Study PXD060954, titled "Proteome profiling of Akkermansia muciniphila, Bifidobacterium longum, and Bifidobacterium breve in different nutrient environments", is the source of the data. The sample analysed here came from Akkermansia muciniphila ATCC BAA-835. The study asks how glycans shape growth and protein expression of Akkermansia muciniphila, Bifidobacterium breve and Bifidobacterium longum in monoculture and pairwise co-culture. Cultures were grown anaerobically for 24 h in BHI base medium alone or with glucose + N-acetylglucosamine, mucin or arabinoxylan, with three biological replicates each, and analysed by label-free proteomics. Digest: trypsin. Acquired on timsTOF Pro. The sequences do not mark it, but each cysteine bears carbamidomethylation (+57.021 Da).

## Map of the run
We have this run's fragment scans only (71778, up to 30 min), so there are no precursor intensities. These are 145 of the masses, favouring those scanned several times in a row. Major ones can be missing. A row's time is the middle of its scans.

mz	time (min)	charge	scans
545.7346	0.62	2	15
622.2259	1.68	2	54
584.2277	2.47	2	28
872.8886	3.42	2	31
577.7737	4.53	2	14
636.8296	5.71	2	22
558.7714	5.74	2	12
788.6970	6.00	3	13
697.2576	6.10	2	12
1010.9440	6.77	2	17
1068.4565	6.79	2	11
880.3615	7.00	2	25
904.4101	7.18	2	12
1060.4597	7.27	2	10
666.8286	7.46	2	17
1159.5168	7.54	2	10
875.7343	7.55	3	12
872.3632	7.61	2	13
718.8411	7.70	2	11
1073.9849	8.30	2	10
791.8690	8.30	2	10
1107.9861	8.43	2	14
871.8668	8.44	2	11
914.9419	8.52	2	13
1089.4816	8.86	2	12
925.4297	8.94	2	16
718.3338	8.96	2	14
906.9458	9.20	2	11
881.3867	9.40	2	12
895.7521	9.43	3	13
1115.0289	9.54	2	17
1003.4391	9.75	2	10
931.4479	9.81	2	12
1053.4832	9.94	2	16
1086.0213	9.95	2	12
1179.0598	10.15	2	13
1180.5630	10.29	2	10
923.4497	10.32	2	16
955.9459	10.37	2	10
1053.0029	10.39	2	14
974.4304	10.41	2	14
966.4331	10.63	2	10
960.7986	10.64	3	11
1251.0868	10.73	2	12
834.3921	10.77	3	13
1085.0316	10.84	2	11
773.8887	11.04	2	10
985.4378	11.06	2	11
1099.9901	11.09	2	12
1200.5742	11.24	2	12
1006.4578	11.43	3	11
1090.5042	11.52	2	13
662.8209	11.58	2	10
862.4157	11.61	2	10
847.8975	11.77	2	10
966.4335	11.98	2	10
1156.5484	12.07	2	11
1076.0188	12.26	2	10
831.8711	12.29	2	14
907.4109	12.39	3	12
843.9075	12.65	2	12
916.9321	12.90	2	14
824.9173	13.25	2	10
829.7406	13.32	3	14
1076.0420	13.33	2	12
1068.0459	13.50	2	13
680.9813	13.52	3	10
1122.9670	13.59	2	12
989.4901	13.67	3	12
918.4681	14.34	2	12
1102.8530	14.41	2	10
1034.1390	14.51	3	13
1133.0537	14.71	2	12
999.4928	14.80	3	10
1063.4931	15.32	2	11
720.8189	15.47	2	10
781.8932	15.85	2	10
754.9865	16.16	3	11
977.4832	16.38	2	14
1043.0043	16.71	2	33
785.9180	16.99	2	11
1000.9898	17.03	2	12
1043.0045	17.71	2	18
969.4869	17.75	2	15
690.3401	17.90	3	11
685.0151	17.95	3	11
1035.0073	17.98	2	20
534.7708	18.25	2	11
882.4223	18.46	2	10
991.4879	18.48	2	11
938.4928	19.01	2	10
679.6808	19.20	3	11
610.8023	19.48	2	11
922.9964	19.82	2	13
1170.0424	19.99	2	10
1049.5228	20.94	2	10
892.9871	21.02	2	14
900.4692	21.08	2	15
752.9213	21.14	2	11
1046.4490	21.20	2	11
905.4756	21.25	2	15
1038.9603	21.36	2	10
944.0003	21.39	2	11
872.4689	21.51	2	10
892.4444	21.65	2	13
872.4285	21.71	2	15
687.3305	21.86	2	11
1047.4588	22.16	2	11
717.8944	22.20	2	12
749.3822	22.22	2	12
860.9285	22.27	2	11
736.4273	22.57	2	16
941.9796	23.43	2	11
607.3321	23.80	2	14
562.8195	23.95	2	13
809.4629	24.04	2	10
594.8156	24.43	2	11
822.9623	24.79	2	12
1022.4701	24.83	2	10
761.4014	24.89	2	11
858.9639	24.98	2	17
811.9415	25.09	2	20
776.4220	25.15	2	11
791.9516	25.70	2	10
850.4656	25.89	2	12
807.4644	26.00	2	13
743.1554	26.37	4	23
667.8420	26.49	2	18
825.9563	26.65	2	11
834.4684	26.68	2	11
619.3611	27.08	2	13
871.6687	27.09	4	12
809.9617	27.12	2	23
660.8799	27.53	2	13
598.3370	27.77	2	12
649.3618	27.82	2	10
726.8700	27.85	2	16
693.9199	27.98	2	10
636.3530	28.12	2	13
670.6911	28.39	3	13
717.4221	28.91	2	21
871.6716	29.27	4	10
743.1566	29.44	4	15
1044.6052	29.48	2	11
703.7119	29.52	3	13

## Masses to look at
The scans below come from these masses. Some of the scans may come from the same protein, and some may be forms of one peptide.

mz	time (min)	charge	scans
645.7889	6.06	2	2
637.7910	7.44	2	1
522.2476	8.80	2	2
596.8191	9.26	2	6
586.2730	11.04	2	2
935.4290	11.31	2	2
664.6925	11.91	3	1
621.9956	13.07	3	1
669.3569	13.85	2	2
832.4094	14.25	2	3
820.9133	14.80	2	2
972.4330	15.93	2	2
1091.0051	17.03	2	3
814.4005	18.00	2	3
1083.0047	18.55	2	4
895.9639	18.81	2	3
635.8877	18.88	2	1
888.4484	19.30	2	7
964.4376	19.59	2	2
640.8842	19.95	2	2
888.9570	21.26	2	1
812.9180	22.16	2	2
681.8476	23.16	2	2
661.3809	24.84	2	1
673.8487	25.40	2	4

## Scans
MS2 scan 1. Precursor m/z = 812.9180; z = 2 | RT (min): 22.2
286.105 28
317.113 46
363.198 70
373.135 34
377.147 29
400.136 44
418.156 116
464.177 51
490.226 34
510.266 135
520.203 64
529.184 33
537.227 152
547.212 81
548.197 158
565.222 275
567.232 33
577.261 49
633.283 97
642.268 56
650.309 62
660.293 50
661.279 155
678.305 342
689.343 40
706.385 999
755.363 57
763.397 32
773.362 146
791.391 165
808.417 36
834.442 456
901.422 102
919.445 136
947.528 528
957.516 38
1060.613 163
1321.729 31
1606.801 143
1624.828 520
Rank 1: TSDNFILQPVFSTR
Posterior probability: 99%
Other candidates: -
From: Type II and III secretion system protein (Amuc_1638, B2UM14)
Matched peaks:
286.105	b3-H2O
363.198	y3
377.147	int(DNF)
418.156	b4
464.177	int(SDNF)
490.226	int(DNFI)
510.266	y4
537.227	a5
547.212	b5-H2O
548.197	b5-NH3
565.222	b5
650.309	a6
660.293	b6-H2O
661.279	b6-NH3
678.305	b6
706.385	y6
763.397	a7
791.391	b7
834.442	y7
919.445	b8
947.528	y8
1060.613	y9
1321.729	y11
1624.828	prec

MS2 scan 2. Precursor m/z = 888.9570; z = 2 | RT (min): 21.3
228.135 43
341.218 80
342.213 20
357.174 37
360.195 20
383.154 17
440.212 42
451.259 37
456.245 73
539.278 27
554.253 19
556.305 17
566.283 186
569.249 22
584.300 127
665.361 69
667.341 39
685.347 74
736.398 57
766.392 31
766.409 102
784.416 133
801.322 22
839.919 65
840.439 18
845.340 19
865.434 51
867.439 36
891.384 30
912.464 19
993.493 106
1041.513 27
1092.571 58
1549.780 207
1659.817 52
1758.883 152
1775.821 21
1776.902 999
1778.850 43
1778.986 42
Rank 1: VQLDGATVQEAVDYLR
Posterior probability: 99%
Other candidates: -
From: Type II and III secretion system protein (Amuc_1638, B2UM14)
Matched peaks:
228.135	b2
341.218	b3
357.174	int(QLD)
451.259	y3
456.245	b4
556.305	a6
566.283	y4
584.300	b6
665.361	y5
667.341	b7-H2O
685.347	b7
736.398	y6
766.392	y14-H2O²⁺
766.409	b8-H2O
784.416	b8
865.434	y7
912.464	b9
993.493	y8
1041.513	b10
1092.571	y9
1549.780	y14
1659.817	y15-H2O
1776.902	prec

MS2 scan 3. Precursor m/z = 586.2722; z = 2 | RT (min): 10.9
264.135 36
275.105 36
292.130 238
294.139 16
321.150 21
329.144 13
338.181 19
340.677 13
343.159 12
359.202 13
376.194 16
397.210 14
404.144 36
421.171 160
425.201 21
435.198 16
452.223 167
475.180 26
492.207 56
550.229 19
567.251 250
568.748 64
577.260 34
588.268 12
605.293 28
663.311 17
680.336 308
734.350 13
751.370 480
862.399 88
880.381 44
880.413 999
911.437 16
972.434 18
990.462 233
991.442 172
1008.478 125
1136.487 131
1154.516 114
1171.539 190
Rank 1: YQEALDNYR
Posterior probability: 99%
Other candidates: -
From: Type II and III secretion system protein (Amuc_1638, B2UM14)
Matched peaks:
264.135	a2
275.105	b2-NH3
292.130	b2
321.150	y2-NH3
329.144	int(QEA)
338.181	y2
340.677	y5²⁺
343.159	int(LDN)
376.194	y6²⁺
404.144	b3-NH3
421.171	b3
435.198	y3-NH3
452.223	y3
475.180	b4-NH3
492.207	b4
550.229	y4-NH3
567.251	y4
577.260	prec-H2O²⁺
588.268	b5-NH3
605.293	b5
663.311	y5-NH3
680.336	y5
734.350	y6-NH3
751.370	y6
862.399	y7-H2O
880.413	y7
990.462	y8-H2O
991.442	y8-NH3
1008.478	y8
1171.539	prec

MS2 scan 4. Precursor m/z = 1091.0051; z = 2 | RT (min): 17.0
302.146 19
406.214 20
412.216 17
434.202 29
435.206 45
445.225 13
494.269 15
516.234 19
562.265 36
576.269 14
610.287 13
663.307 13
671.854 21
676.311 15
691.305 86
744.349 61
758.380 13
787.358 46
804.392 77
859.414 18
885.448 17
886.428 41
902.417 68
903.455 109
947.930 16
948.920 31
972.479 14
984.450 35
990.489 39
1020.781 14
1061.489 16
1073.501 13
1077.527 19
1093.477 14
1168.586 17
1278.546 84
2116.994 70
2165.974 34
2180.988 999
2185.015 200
Rank 1: TNAFGAELVSSSDGTSYM(ox)VTK
Posterior probability: 99%
Other candidates: -
From: Type II and III secretion system protein (Amuc_1638, B2UM14)
Matched peaks:
434.202	b4
494.269	y4
562.265	b6
663.307	a7
691.305	b7
744.349	y6
787.358	b8-NH3
804.392	b8
885.448	b9-H2O
886.428	b9-NH3
902.417	y8
903.455	b9
947.930	y18²⁺
972.479	b10-H2O
990.489	b10
1077.527	b11
1278.546	y12
2180.988	prec

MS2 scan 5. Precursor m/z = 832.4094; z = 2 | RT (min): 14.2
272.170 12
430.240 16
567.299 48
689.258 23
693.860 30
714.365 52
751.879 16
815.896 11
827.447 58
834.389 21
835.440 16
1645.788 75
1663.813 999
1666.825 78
Rank 1: YNSGNSTLLFHGTPR
Posterior probability: 90%
Other candidates: -
From: Type II and III secretion system protein (Amuc_1638, B2UM14)
Matched peaks:
272.170	y2
430.240	y4
567.299	y5
693.860	y13²⁺
714.365	y6
827.447	y7
1663.813	prec

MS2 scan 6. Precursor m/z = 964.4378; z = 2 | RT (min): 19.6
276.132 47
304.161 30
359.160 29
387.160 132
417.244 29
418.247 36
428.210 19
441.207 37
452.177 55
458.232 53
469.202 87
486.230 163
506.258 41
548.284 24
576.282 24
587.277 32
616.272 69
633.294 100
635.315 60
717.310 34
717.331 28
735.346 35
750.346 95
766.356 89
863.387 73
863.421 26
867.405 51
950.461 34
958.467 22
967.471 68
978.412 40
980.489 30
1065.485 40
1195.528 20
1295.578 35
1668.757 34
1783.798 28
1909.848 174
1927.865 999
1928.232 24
Rank 1: SGNQVFTEDSIDSMIER
Posterior probability: 99%
Other candidates: -
From: Type II and III secretion system protein (Amuc_1638, B2UM14)
Matched peaks:
304.161	y2
387.160	b4
417.244	y3
458.232	a5
469.202	b5-NH3
486.230	b5
548.284	y4
616.272	b6-NH3
633.294	b6
635.315	y5
717.310	b7-NH3
750.346	y6
863.387	b8
863.421	y7
950.461	y8
978.412	b9
1065.485	y9
1295.578	y11
1783.798	y15
1927.865	prec

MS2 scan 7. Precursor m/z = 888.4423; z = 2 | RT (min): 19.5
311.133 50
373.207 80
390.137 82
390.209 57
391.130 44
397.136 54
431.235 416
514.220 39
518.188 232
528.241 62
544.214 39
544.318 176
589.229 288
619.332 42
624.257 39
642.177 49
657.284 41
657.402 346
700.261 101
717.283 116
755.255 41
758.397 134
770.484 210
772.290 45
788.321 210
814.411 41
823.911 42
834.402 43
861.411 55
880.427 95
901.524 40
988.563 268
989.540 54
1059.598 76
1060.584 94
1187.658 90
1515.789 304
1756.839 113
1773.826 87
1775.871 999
Rank 1: MEEQAQASMLLLGQAR
Posterior probability: 99%
Other candidates: -
From: Type II and III secretion system protein (Amuc_1638, B2UM14)
Matched peaks:
390.137	b3
431.235	y4
518.188	b4
544.318	y5
589.229	b5
657.402	y6
700.261	b6-NH3
717.283	b6
758.397	y14²⁺
770.484	y7
788.321	b7
814.411	y15-NH3²⁺
901.524	y8
988.563	y9
1059.598	y10
1187.658	y11
1515.789	y14
1775.871	prec

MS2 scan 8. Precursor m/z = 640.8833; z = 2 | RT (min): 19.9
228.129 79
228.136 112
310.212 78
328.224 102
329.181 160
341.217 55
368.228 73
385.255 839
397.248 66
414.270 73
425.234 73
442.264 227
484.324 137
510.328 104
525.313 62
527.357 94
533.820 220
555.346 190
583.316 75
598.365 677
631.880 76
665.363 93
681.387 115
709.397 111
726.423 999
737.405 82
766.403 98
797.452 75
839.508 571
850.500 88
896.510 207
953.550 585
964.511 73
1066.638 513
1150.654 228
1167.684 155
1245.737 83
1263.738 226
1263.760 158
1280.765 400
Rank 1: ITLNLQNVPLR
Posterior probability: 99%
Other candidates: -
From: Type II and III secretion system protein (Amuc_1638, B2UM14)
Matched peaks:
310.212	b3-H2O
328.224	b3
329.181	int(TLN)
341.217	int(LNL)
368.228	y3-NH3
385.255	y3
414.270	a4
425.234	b4-NH3
442.264	b4
484.324	y4
525.313	y9-NH3²⁺
527.357	a5
533.820	y9²⁺
555.346	b5
598.365	y5
631.880	prec-H2O²⁺
709.397	y6-NH3
726.423	y6
797.452	b7
839.508	y7
896.510	b8
953.550	y8
1066.638	y9
1150.654	y10-NH3
1167.684	y10
1280.765	prec

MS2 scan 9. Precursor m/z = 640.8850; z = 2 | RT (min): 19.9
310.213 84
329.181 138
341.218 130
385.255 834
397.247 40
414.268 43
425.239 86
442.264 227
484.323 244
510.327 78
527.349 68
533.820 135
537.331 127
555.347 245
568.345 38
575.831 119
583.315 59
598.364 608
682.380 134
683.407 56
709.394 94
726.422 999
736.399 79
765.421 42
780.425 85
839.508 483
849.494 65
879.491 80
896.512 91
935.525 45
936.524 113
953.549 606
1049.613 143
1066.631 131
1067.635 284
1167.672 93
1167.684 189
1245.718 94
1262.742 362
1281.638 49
Same precursor as scan 8 and at about the same time. The peaks in common include that scan's y4, y5, y6, y7, y8, y9, y9²⁺ and y10.
Rank 1: ITLNLQNVPLR
Posterior probability: 99%
Other candidates: -
From: Type II and III secretion system protein (Amuc_1638, B2UM14)
Matched peaks:
310.213	b3-H2O
329.181	int(TLN)
341.218	int(LNL)
385.255	y3
414.268	a4
425.239	b4-NH3
442.264	b4
484.323	y4
527.349	a5
533.820	y9²⁺
555.347	b5
575.831	y10-NH3²⁺
598.364	y5
683.407	b6
709.394	y6-NH3
726.422	y6
780.425	b7-NH3
839.508	y7
879.491	b8-NH3
896.512	b8
936.524	y8-NH3
953.549	y8
1049.613	y9-NH3
1066.631	y9
1167.684	y10

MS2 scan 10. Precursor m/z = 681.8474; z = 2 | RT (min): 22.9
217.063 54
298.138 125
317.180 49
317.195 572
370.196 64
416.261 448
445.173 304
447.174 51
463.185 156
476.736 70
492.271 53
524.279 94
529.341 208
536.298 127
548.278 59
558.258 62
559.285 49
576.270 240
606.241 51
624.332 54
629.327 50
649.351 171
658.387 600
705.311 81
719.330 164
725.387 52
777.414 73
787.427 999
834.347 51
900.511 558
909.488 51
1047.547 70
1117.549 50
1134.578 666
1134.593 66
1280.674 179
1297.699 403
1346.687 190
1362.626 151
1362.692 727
Rank 1: DLSM(ox)LEELVAAR
Posterior probability: 99%
Other candidates: -
From: Type II and III secretion system protein (Amuc_1638, B2UM14)
Matched peaks:
298.138	b3-H2O
317.195	y3
416.261	y4
445.173	b4-H2O
463.185	b4
524.279	y9²⁺
529.341	y5
548.278	a5
558.258	b5-H2O
559.285	y10-NH3²⁺
576.270	b5
624.332	y11²⁺
658.387	y6
705.311	b6
787.427	y7
834.347	b7
900.511	y8
1047.547	y9
1117.549	b10
1134.578	y10
1362.692	prec

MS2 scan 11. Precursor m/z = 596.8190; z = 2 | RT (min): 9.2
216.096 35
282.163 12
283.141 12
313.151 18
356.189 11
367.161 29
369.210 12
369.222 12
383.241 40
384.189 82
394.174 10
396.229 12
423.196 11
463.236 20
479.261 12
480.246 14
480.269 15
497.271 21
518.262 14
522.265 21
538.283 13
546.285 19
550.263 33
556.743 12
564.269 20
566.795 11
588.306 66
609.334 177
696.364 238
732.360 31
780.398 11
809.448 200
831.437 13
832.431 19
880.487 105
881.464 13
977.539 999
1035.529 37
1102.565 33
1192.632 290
Rank 1: TNPALSPEHVK
Posterior probability: 99%
Other candidates: -
From: Type II and III secretion system protein (Amuc_1638, B2UM14)
Matched peaks:
216.096	b2
283.141	int(NPA)
313.151	b3
356.189	a4
367.161	b4-NH3
369.210	int(PALS)
383.241	y3
384.189	b4
396.229	y7-H2O²⁺
479.261	b5-H2O
480.246	b5-NH3
480.269	y9-H2O²⁺
497.271	b5
546.285	y10²⁺
588.306	prec-NH3²⁺
609.334	y5
696.364	y6
809.448	y7
880.487	y8
977.539	y9
1192.632	prec

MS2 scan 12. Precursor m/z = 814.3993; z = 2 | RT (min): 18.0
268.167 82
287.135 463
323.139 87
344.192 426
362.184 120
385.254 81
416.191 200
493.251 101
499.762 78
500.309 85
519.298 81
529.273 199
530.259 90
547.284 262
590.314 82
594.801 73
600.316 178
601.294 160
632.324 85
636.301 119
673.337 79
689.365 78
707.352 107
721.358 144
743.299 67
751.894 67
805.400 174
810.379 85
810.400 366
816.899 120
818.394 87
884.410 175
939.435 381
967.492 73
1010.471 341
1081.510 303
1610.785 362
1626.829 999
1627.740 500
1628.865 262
Rank 1: not identified

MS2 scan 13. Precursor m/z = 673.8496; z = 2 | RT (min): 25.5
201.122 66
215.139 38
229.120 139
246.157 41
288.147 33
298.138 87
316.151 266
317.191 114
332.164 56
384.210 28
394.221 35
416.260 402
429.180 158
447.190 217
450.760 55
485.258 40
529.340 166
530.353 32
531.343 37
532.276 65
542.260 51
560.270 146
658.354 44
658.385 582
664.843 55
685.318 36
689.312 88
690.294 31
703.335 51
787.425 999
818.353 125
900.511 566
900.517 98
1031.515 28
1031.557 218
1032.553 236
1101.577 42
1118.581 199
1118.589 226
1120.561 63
Relative to scan 10, this peptide measures about 16.00 Da lighter. Recurring here: scan 10's y3, y4, y5, y6, y7 and y8. Moved by the same mass: scan 10's b4 to 447.190, b5 to 560.270, b6 to 689.312, b7 to 818.353, y9 to 1031.557.
Rank 1: DLSMLEELVAAR
Posterior probability: 99%
Other candidates: -
From: Type II and III secretion system protein (Amuc_1638, B2UM14)
Matched peaks:
201.122	a2
229.120	b2
246.157	y2
298.138	b3-H2O
316.151	b3
317.191	y3
332.164	int(LSM)
394.221	y7²⁺
416.260	y4
429.180	b4-H2O
447.190	b4
450.760	y8²⁺
485.258	int(LEEL)
529.340	y5
532.276	a5
542.260	b5-H2O
560.270	b5
658.385	y6
664.843	prec-H2O²⁺
689.312	b6
787.425	y7
818.353	b7
900.517	y8
1031.557	y9
1032.553	y9+i
1101.577	y10-NH3
1118.589	y10

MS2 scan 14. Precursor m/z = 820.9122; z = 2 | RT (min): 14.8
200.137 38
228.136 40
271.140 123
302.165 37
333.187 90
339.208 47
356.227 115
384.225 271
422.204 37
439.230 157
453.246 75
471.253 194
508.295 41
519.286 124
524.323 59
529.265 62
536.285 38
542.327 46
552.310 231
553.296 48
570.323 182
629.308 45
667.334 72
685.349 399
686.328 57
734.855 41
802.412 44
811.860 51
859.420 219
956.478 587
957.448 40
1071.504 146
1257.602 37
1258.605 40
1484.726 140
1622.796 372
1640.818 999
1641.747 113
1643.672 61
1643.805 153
Rank 1: GVNISVDPGPADSVSAR
Posterior probability: 99%
Other candidates: -
From: Type II and III secretion system protein (Amuc_1638, B2UM14)
Matched peaks:
271.140	b3
333.187	y3
356.227	a4
384.225	b4
453.246	b5-H2O
471.253	b5
519.286	y5
542.327	a6
552.310	b6-H2O
553.296	b6-NH3
570.323	b6
629.308	y13²⁺
667.334	b7-H2O
685.349	b7
802.412	y8
859.420	y9
956.478	y10
1071.504	y11
1257.602	y13
1258.605	y13+i
1484.726	y15
1640.818	prec

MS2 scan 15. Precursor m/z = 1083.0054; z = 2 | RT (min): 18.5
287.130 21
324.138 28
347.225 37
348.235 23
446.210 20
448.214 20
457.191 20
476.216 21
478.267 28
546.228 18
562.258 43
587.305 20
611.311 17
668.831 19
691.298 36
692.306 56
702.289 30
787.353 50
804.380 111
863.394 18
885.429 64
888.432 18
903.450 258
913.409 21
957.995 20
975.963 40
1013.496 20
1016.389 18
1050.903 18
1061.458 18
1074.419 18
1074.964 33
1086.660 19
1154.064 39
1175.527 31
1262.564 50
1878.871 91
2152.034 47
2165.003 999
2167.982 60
Compared with scan 4, this peptide measures about 16.00 Da lighter. Shared peaks include that scan's b6, b7, b8 and b9. Shifted by that mass: that scan's y4 to 478.267, y12 to 1262.564.
Rank 1: TNAFGAELVSSSDGTSYMVTK
Posterior probability: 90%
Other candidates: -
From: Type II and III secretion system protein (Amuc_1638, B2UM14)
Matched peaks:
287.130	b3
347.225	y3
478.267	y4
562.258	b6
691.298	b7
787.353	b8-NH3
804.380	b8
885.429	b9-H2O
903.450	b9
1175.527	y11
1262.564	y12
1878.871	y18
2165.003	prec

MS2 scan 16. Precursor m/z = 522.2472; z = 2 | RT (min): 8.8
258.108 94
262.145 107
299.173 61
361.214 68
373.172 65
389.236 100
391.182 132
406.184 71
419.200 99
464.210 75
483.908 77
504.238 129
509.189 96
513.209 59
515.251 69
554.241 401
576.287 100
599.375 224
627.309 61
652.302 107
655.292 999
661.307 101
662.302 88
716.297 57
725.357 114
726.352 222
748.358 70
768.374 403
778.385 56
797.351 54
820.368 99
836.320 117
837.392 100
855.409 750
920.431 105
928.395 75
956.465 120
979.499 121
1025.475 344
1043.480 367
Rank 1: STSITYEDK
Posterior probability: 99%
Other candidates: -
From: Type II and III secretion system protein (Amuc_1638, B2UM14)
Matched peaks:
258.108	b3-H2O
373.172	y3-H2O
391.182	y3
419.200	y7-H2O²⁺
509.189	int(TYED)
554.241	y4
655.292	y5
768.374	y6
837.392	y7-H2O
855.409	y7
956.465	y8
1043.480	prec

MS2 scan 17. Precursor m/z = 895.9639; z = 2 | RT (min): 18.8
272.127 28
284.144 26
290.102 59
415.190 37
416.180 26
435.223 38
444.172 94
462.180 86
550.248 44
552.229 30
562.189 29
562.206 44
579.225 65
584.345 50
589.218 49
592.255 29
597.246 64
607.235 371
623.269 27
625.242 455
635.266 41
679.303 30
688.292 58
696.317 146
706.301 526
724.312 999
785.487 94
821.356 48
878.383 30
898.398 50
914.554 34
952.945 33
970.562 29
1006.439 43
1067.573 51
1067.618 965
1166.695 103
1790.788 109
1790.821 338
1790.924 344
Rank 1: SSDATYVPGGAPSIVTLR
Posterior probability: 90%
Other candidates: -
From: Type II and III secretion system protein (Amuc_1638, B2UM14)
Matched peaks:
290.102	b3
435.223	int(ATYV)
444.172	b5-H2O
462.180	b5
597.246	a6
607.235	b6-H2O
625.242	b6
696.317	a7
706.301	b7-H2O
724.312	b7
785.487	y7
821.356	b8
878.383	b9
970.562	y10
1006.439	b11
1067.618	y11
1166.695	y12
1790.924	prec

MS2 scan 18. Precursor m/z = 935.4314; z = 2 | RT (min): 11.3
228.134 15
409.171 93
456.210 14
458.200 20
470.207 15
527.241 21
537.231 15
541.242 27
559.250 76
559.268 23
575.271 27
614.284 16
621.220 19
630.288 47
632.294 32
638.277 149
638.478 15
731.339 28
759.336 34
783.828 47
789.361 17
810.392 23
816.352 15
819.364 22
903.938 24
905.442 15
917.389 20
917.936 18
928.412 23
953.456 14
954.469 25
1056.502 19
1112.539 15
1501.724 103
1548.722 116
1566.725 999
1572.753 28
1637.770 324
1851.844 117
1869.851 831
Rank 1: none found

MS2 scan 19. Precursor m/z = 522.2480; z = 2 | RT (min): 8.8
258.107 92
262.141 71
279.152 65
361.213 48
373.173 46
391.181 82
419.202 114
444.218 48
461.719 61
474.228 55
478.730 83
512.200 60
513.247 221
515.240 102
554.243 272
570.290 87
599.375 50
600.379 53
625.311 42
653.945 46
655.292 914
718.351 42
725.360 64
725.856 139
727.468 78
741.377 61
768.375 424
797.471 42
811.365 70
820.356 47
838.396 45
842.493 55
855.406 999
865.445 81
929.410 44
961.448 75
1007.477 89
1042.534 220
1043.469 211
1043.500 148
The same precursor as scan 16 and at about the same time. Recurring here: scan 16's y3, y4, y5, y6 and y7.
Rank 1: STSITYEDK
Posterior probability: 99%
Other candidates: -
From: Type II and III secretion system protein (Amuc_1638, B2UM14)
Matched peaks:
258.107	b3-H2O
262.141	y2
373.173	y3-H2O
391.181	y3
419.202	y7-H2O²⁺
478.730	y8²⁺
554.243	y4
655.292	y5
768.375	y6
855.406	y7

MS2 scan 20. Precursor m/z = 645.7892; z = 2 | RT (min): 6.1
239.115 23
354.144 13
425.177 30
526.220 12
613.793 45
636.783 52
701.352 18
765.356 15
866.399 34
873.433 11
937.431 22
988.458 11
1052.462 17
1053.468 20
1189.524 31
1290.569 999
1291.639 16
Rank 1: THDATAM(ox)TAAER
Posterior probability: 90%
Other candidates: -
From: Type II and III secretion system protein (Amuc_1638, B2UM14)
Matched peaks:
239.115	b2
354.144	b3
425.177	b4
526.220	b5
613.793	prec-CH4SO²⁺
636.783	prec-H2O²⁺
701.352	y7-CH4SO
765.356	y7
866.399	y8
937.431	y9
1052.462	y10
1053.468	y10+i
1189.524	y11
1290.569	prec

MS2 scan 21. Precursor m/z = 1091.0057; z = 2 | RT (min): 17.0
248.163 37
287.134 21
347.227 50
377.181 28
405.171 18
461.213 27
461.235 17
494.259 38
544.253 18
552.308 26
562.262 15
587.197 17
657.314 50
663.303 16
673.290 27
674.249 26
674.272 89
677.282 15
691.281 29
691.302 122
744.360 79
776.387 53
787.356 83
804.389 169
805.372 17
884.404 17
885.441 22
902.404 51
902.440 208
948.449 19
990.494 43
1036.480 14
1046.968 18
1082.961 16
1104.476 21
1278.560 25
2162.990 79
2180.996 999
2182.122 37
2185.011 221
The same precursor as scan 4 and at about the same time. Shared peaks include scan 4's b6, b7, b8, b10, y4, y6 and y12.
Rank 1: TNAFGAELVSSSDGTSYM(ox)VTK
Posterior probability: 99%
Other candidates: -
From: Type II and III secretion system protein (Amuc_1638, B2UM14)
Matched peaks:
248.163	y2
287.134	b3
347.227	y3
494.259	y4
544.253	b6-H2O
562.262	b6
673.290	b7-H2O
674.272	b7-NH3
691.302	b7
744.360	y6
787.356	b8-NH3
804.389	b8
884.404	y8-H2O
885.441	b9-H2O
902.440	y8
990.494	b10
1104.476	y10
1278.560	y12
2180.996	prec

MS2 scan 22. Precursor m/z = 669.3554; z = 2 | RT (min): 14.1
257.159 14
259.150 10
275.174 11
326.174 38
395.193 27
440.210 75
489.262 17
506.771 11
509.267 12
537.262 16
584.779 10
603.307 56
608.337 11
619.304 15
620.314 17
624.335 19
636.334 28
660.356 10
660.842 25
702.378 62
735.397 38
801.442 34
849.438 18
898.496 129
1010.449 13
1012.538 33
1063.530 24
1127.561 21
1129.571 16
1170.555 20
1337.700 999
Rank 1: PLDNPVVNVDQK
Posterior probability: 99%
Other candidates: -
From: Type II and III secretion system protein (Amuc_1638, B2UM14)
Matched peaks:
257.159	y2-H2O
275.174	y2
326.174	b3
440.210	b4
489.262	y4
506.771	y9²⁺
509.267	a5
537.262	b5
603.307	y5
608.337	a6
619.304	b6-NH3
624.335	int(PVVNVD)
636.334	b6
660.356	prec-H2O²⁺
660.842	prec-NH3²⁺
702.378	y6
735.397	b7
801.442	y7
849.438	b8
898.496	y8
1012.538	y9
1063.530	b10
1127.561	y10
1337.700	prec

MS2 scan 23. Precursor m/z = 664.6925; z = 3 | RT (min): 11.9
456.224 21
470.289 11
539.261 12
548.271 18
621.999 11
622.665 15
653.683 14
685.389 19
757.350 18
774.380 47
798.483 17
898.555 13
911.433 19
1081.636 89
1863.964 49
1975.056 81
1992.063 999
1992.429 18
Rank 1: KGTDIMQHPSVIVRPGEK
Posterior probability: 90%
Other candidates: -
From: Type II and III secretion system protein (Amuc_1638, B2UM14)
Matched peaks:
456.224	b8²⁺
539.261	b10-H2O²⁺
548.271	b10²⁺
621.999	y17³⁺
685.389	y6
757.350	b7-NH3
774.380	b7
798.483	y7
911.433	b8
1081.636	y10
1863.964	y17
1992.063	prec

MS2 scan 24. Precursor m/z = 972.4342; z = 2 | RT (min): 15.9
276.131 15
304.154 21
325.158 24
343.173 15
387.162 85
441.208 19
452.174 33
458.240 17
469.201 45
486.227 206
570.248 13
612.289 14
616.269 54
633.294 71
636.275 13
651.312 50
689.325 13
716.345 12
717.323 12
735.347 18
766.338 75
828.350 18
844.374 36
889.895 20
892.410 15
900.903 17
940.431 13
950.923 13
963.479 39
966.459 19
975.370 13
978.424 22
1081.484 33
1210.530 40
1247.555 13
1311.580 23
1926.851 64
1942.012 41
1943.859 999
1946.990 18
Relative to scan 6, the neutral mass is about 15.99 Da heavier. The peaks in common include that scan's b4, b5, b6 and b9. Shifted by that mass: that scan's y5 to 651.312, y6 to 766.338, y8 to 966.459, y9 to 1081.484, y11 to 1311.580.
Rank 1: SGNQVFTEDSIDSM(ox)IER
Posterior probability: 99%
Other candidates: -
From: Type II and III secretion system protein (Amuc_1638, B2UM14)
Matched peaks:
387.162	b4
469.201	b5-NH3
486.227	b5
616.269	b6-NH3
633.294	b6
651.312	y5
716.345	b7-H2O
717.323	b7-NH3
766.338	y6
966.459	y8
978.424	b9
1081.484	y9
1210.530	y10
1311.580	y11
1943.859	prec

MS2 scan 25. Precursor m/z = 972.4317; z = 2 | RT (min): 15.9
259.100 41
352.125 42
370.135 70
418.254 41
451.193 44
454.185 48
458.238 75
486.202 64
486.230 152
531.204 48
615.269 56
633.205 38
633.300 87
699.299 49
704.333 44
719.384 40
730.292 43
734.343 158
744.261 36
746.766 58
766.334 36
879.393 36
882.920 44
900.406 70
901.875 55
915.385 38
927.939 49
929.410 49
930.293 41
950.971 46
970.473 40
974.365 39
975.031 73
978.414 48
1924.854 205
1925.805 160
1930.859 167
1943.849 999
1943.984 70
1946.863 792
The same precursor as scan 24 and at about the same time. The peaks in common include that scan's b5, b6, b9 and y6.
Rank 1: SGNQVFTEDSIDSM(ox)IER
Posterior probability: 90%
Other candidates: -
From: Type II and III secretion system protein (Amuc_1638, B2UM14)
Matched peaks:
259.100	b3
370.135	b4-NH3
486.230	b5
633.300	b6
734.343	b7
766.334	y6
900.406	y15²⁺
978.414	b9
1943.849	prec

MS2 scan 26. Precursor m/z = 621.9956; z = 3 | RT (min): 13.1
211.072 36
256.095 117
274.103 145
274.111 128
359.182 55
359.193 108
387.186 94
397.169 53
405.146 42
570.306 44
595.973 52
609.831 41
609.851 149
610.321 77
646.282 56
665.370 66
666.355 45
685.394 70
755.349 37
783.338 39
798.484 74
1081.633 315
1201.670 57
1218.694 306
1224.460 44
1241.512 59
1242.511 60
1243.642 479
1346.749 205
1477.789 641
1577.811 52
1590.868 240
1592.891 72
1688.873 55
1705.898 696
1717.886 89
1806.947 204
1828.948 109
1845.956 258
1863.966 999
Relative to scan 23, the neutral mass is about 128.09 Da lighter. Shared peaks include that scan's y6, y7 and y10. Moved by the same mass: that scan's b7 to 646.282 (b6 here), b8 to 783.338 (b7 here).
Rank 1: GTDIMQHPSVIVRPGEK
Posterior probability: 99%
Other candidates: -
From: Type II and III secretion system protein (Amuc_1638, B2UM14)
Matched peaks:
256.095	b3-H2O
274.103	b3
359.193	a4
387.186	b4
609.851	y11²⁺
646.282	b6
665.370	y12-NH3²⁺
685.394	y6
755.349	a7
783.338	b7
798.484	y7
1081.633	y10
1201.670	y11-NH3
1218.694	y11
1346.749	y12
1477.789	y13
1590.868	y14
1688.873	y15-NH3
1705.898	y15
1717.886	b16
1806.947	y16
1863.966	prec

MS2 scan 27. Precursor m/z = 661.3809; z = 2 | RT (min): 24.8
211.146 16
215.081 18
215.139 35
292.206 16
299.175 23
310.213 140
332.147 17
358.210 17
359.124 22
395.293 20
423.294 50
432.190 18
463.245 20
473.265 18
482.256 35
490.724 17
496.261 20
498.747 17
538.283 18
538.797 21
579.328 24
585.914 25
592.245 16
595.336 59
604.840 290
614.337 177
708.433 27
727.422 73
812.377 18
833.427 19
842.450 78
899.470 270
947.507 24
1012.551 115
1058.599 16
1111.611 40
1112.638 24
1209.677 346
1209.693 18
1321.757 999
Rank 1: IPVLGDIPWVGR
Posterior probability: 99%
Other candidates: -
From: Type II and III secretion system protein (Amuc_1638, B2UM14)
Matched peaks:
211.146	b2
292.206	b3-H2O
310.213	b3
423.294	b4
482.256	int(PVLGD)
595.336	b6
604.840	y11²⁺
614.337	y5
708.433	b7
727.422	y6
842.450	y7
899.470	y8
1012.551	y9
1111.611	y10
1321.757	prec

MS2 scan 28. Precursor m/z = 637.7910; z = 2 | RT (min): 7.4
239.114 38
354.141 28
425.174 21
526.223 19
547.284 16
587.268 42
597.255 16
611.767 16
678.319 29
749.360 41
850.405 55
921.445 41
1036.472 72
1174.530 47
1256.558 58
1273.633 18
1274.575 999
Against scan 20, the neutral mass is about 16.00 Da lighter. The peaks in common include that scan's b2, b3, b4 and b5. Moved by the same mass: scan 20's y7 to 749.360, y8 to 850.405, y9 to 921.445, y10 to 1036.472.
Rank 1: THDATAMTAAER
Posterior probability: 99%
Other candidates: -
From: Type II and III secretion system protein (Amuc_1638, B2UM14)
Matched peaks:
239.114	b2
354.141	b3
425.174	b4
526.223	b5
547.284	y5
587.268	y11²⁺
597.255	b6
678.319	y6
749.360	y7
850.405	y8
921.445	y9
1036.472	y10
1274.575	prec

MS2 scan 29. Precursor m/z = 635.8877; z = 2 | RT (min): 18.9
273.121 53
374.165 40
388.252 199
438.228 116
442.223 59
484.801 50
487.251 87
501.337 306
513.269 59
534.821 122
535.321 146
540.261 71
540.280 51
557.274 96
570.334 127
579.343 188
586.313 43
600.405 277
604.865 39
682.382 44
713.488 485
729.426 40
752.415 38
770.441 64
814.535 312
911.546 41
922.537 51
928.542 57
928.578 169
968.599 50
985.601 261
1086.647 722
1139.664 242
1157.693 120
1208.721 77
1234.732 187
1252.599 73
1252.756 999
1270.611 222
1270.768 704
Rank 1: IATGNTLVIGALK
Posterior probability: 99%
Other candidates: -
From: Type II and III secretion system protein (Amuc_1638, B2UM14)
Matched peaks:
374.165	int(TGNT)
388.252	y4
501.337	y5
534.821	y11-H2O²⁺
535.321	y11-H2O²⁺+i
540.280	b6-H2O
570.334	y12-H2O²⁺
579.343	y12²⁺
600.405	y6
713.488	y7
770.441	b8
814.535	y8
911.546	y9-NH3
922.537	b10-H2O
928.578	y9
985.601	y10
1086.647	y11
1139.664	y12-H2O
1157.693	y12
1270.768	prec

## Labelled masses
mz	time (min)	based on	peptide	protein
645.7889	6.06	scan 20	THDATAM(ox)TAAER	Type II and III secretion system protein (B2UM14)
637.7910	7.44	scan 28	THDATAMTAAER	Type II and III secretion system protein (B2UM14)
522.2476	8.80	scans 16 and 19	STSITYEDK	Type II and III secretion system protein (B2UM14)
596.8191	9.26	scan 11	TNPALSPEHVK	Type II and III secretion system protein (B2UM14)
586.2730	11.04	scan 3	YQEALDNYR	Type II and III secretion system protein (B2UM14)
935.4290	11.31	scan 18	unknown	-
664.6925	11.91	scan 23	KGTDIMQHPSVIVRPGEK	Type II and III secretion system protein (B2UM14)
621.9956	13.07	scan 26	GTDIMQHPSVIVRPGEK	Type II and III secretion system protein (B2UM14)
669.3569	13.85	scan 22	PLDNPVVNVDQK	Type II and III secretion system protein (B2UM14)
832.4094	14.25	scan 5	YNSGNSTLLFHGTPR	Type II and III secretion system protein (B2UM14)
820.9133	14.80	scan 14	GVNISVDPGPADSVSAR	Type II and III secretion system protein (B2UM14)
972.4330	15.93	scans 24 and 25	SGNQVFTEDSIDSM(ox)IER	Type II and III secretion system protein (B2UM14)
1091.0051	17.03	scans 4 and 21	TNAFGAELVSSSDGTSYM(ox)VTK	Type II and III secretion system protein (B2UM14)
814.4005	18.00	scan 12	unknown	-
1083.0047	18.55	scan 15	TNAFGAELVSSSDGTSYMVTK	Type II and III secretion system protein (B2UM14)
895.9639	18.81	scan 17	SSDATYVPGGAPSIVTLR	Type II and III secretion system protein (B2UM14)
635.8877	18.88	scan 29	IATGNTLVIGALK	Type II and III secretion system protein (B2UM14)
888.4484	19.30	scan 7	MEEQAQASMLLLGQAR	Type II and III secretion system protein (B2UM14)
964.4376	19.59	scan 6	SGNQVFTEDSIDSMIER	Type II and III secretion system protein (B2UM14)
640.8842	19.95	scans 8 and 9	ITLNLQNVPLR	Type II and III secretion system protein (B2UM14)
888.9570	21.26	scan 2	VQLDGATVQEAVDYLR	Type II and III secretion system protein (B2UM14)
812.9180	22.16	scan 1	TSDNFILQPVFSTR	Type II and III secretion system protein (B2UM14)
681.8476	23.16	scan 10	DLSM(ox)LEELVAAR	Type II and III secretion system protein (B2UM14)
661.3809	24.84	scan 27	IPVLGDIPWVGR	Type II and III secretion system protein (B2UM14)
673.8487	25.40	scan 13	DLSMLEELVAAR	Type II and III secretion system protein (B2UM14)

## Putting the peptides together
- Scans 1, 2, 3, 4, 5, 6, 7, 8, 9, 10, 11, 13, 14, 15, 16, 17, 19, 20, 21, 22, 23, 24, 25, 26, 27, 28 and 29: 19 peptides of Type II and III secretion system protein (Amuc_1638, B2UM14). These scans cover residues 37-52, 60-68, 141-151, 245-256, 265-280, 285-313, 320-330, 346-366, 426-452, 530-546, 552-569, 588-605, 722-735, 743-755 and 757-777 of its 833 residues.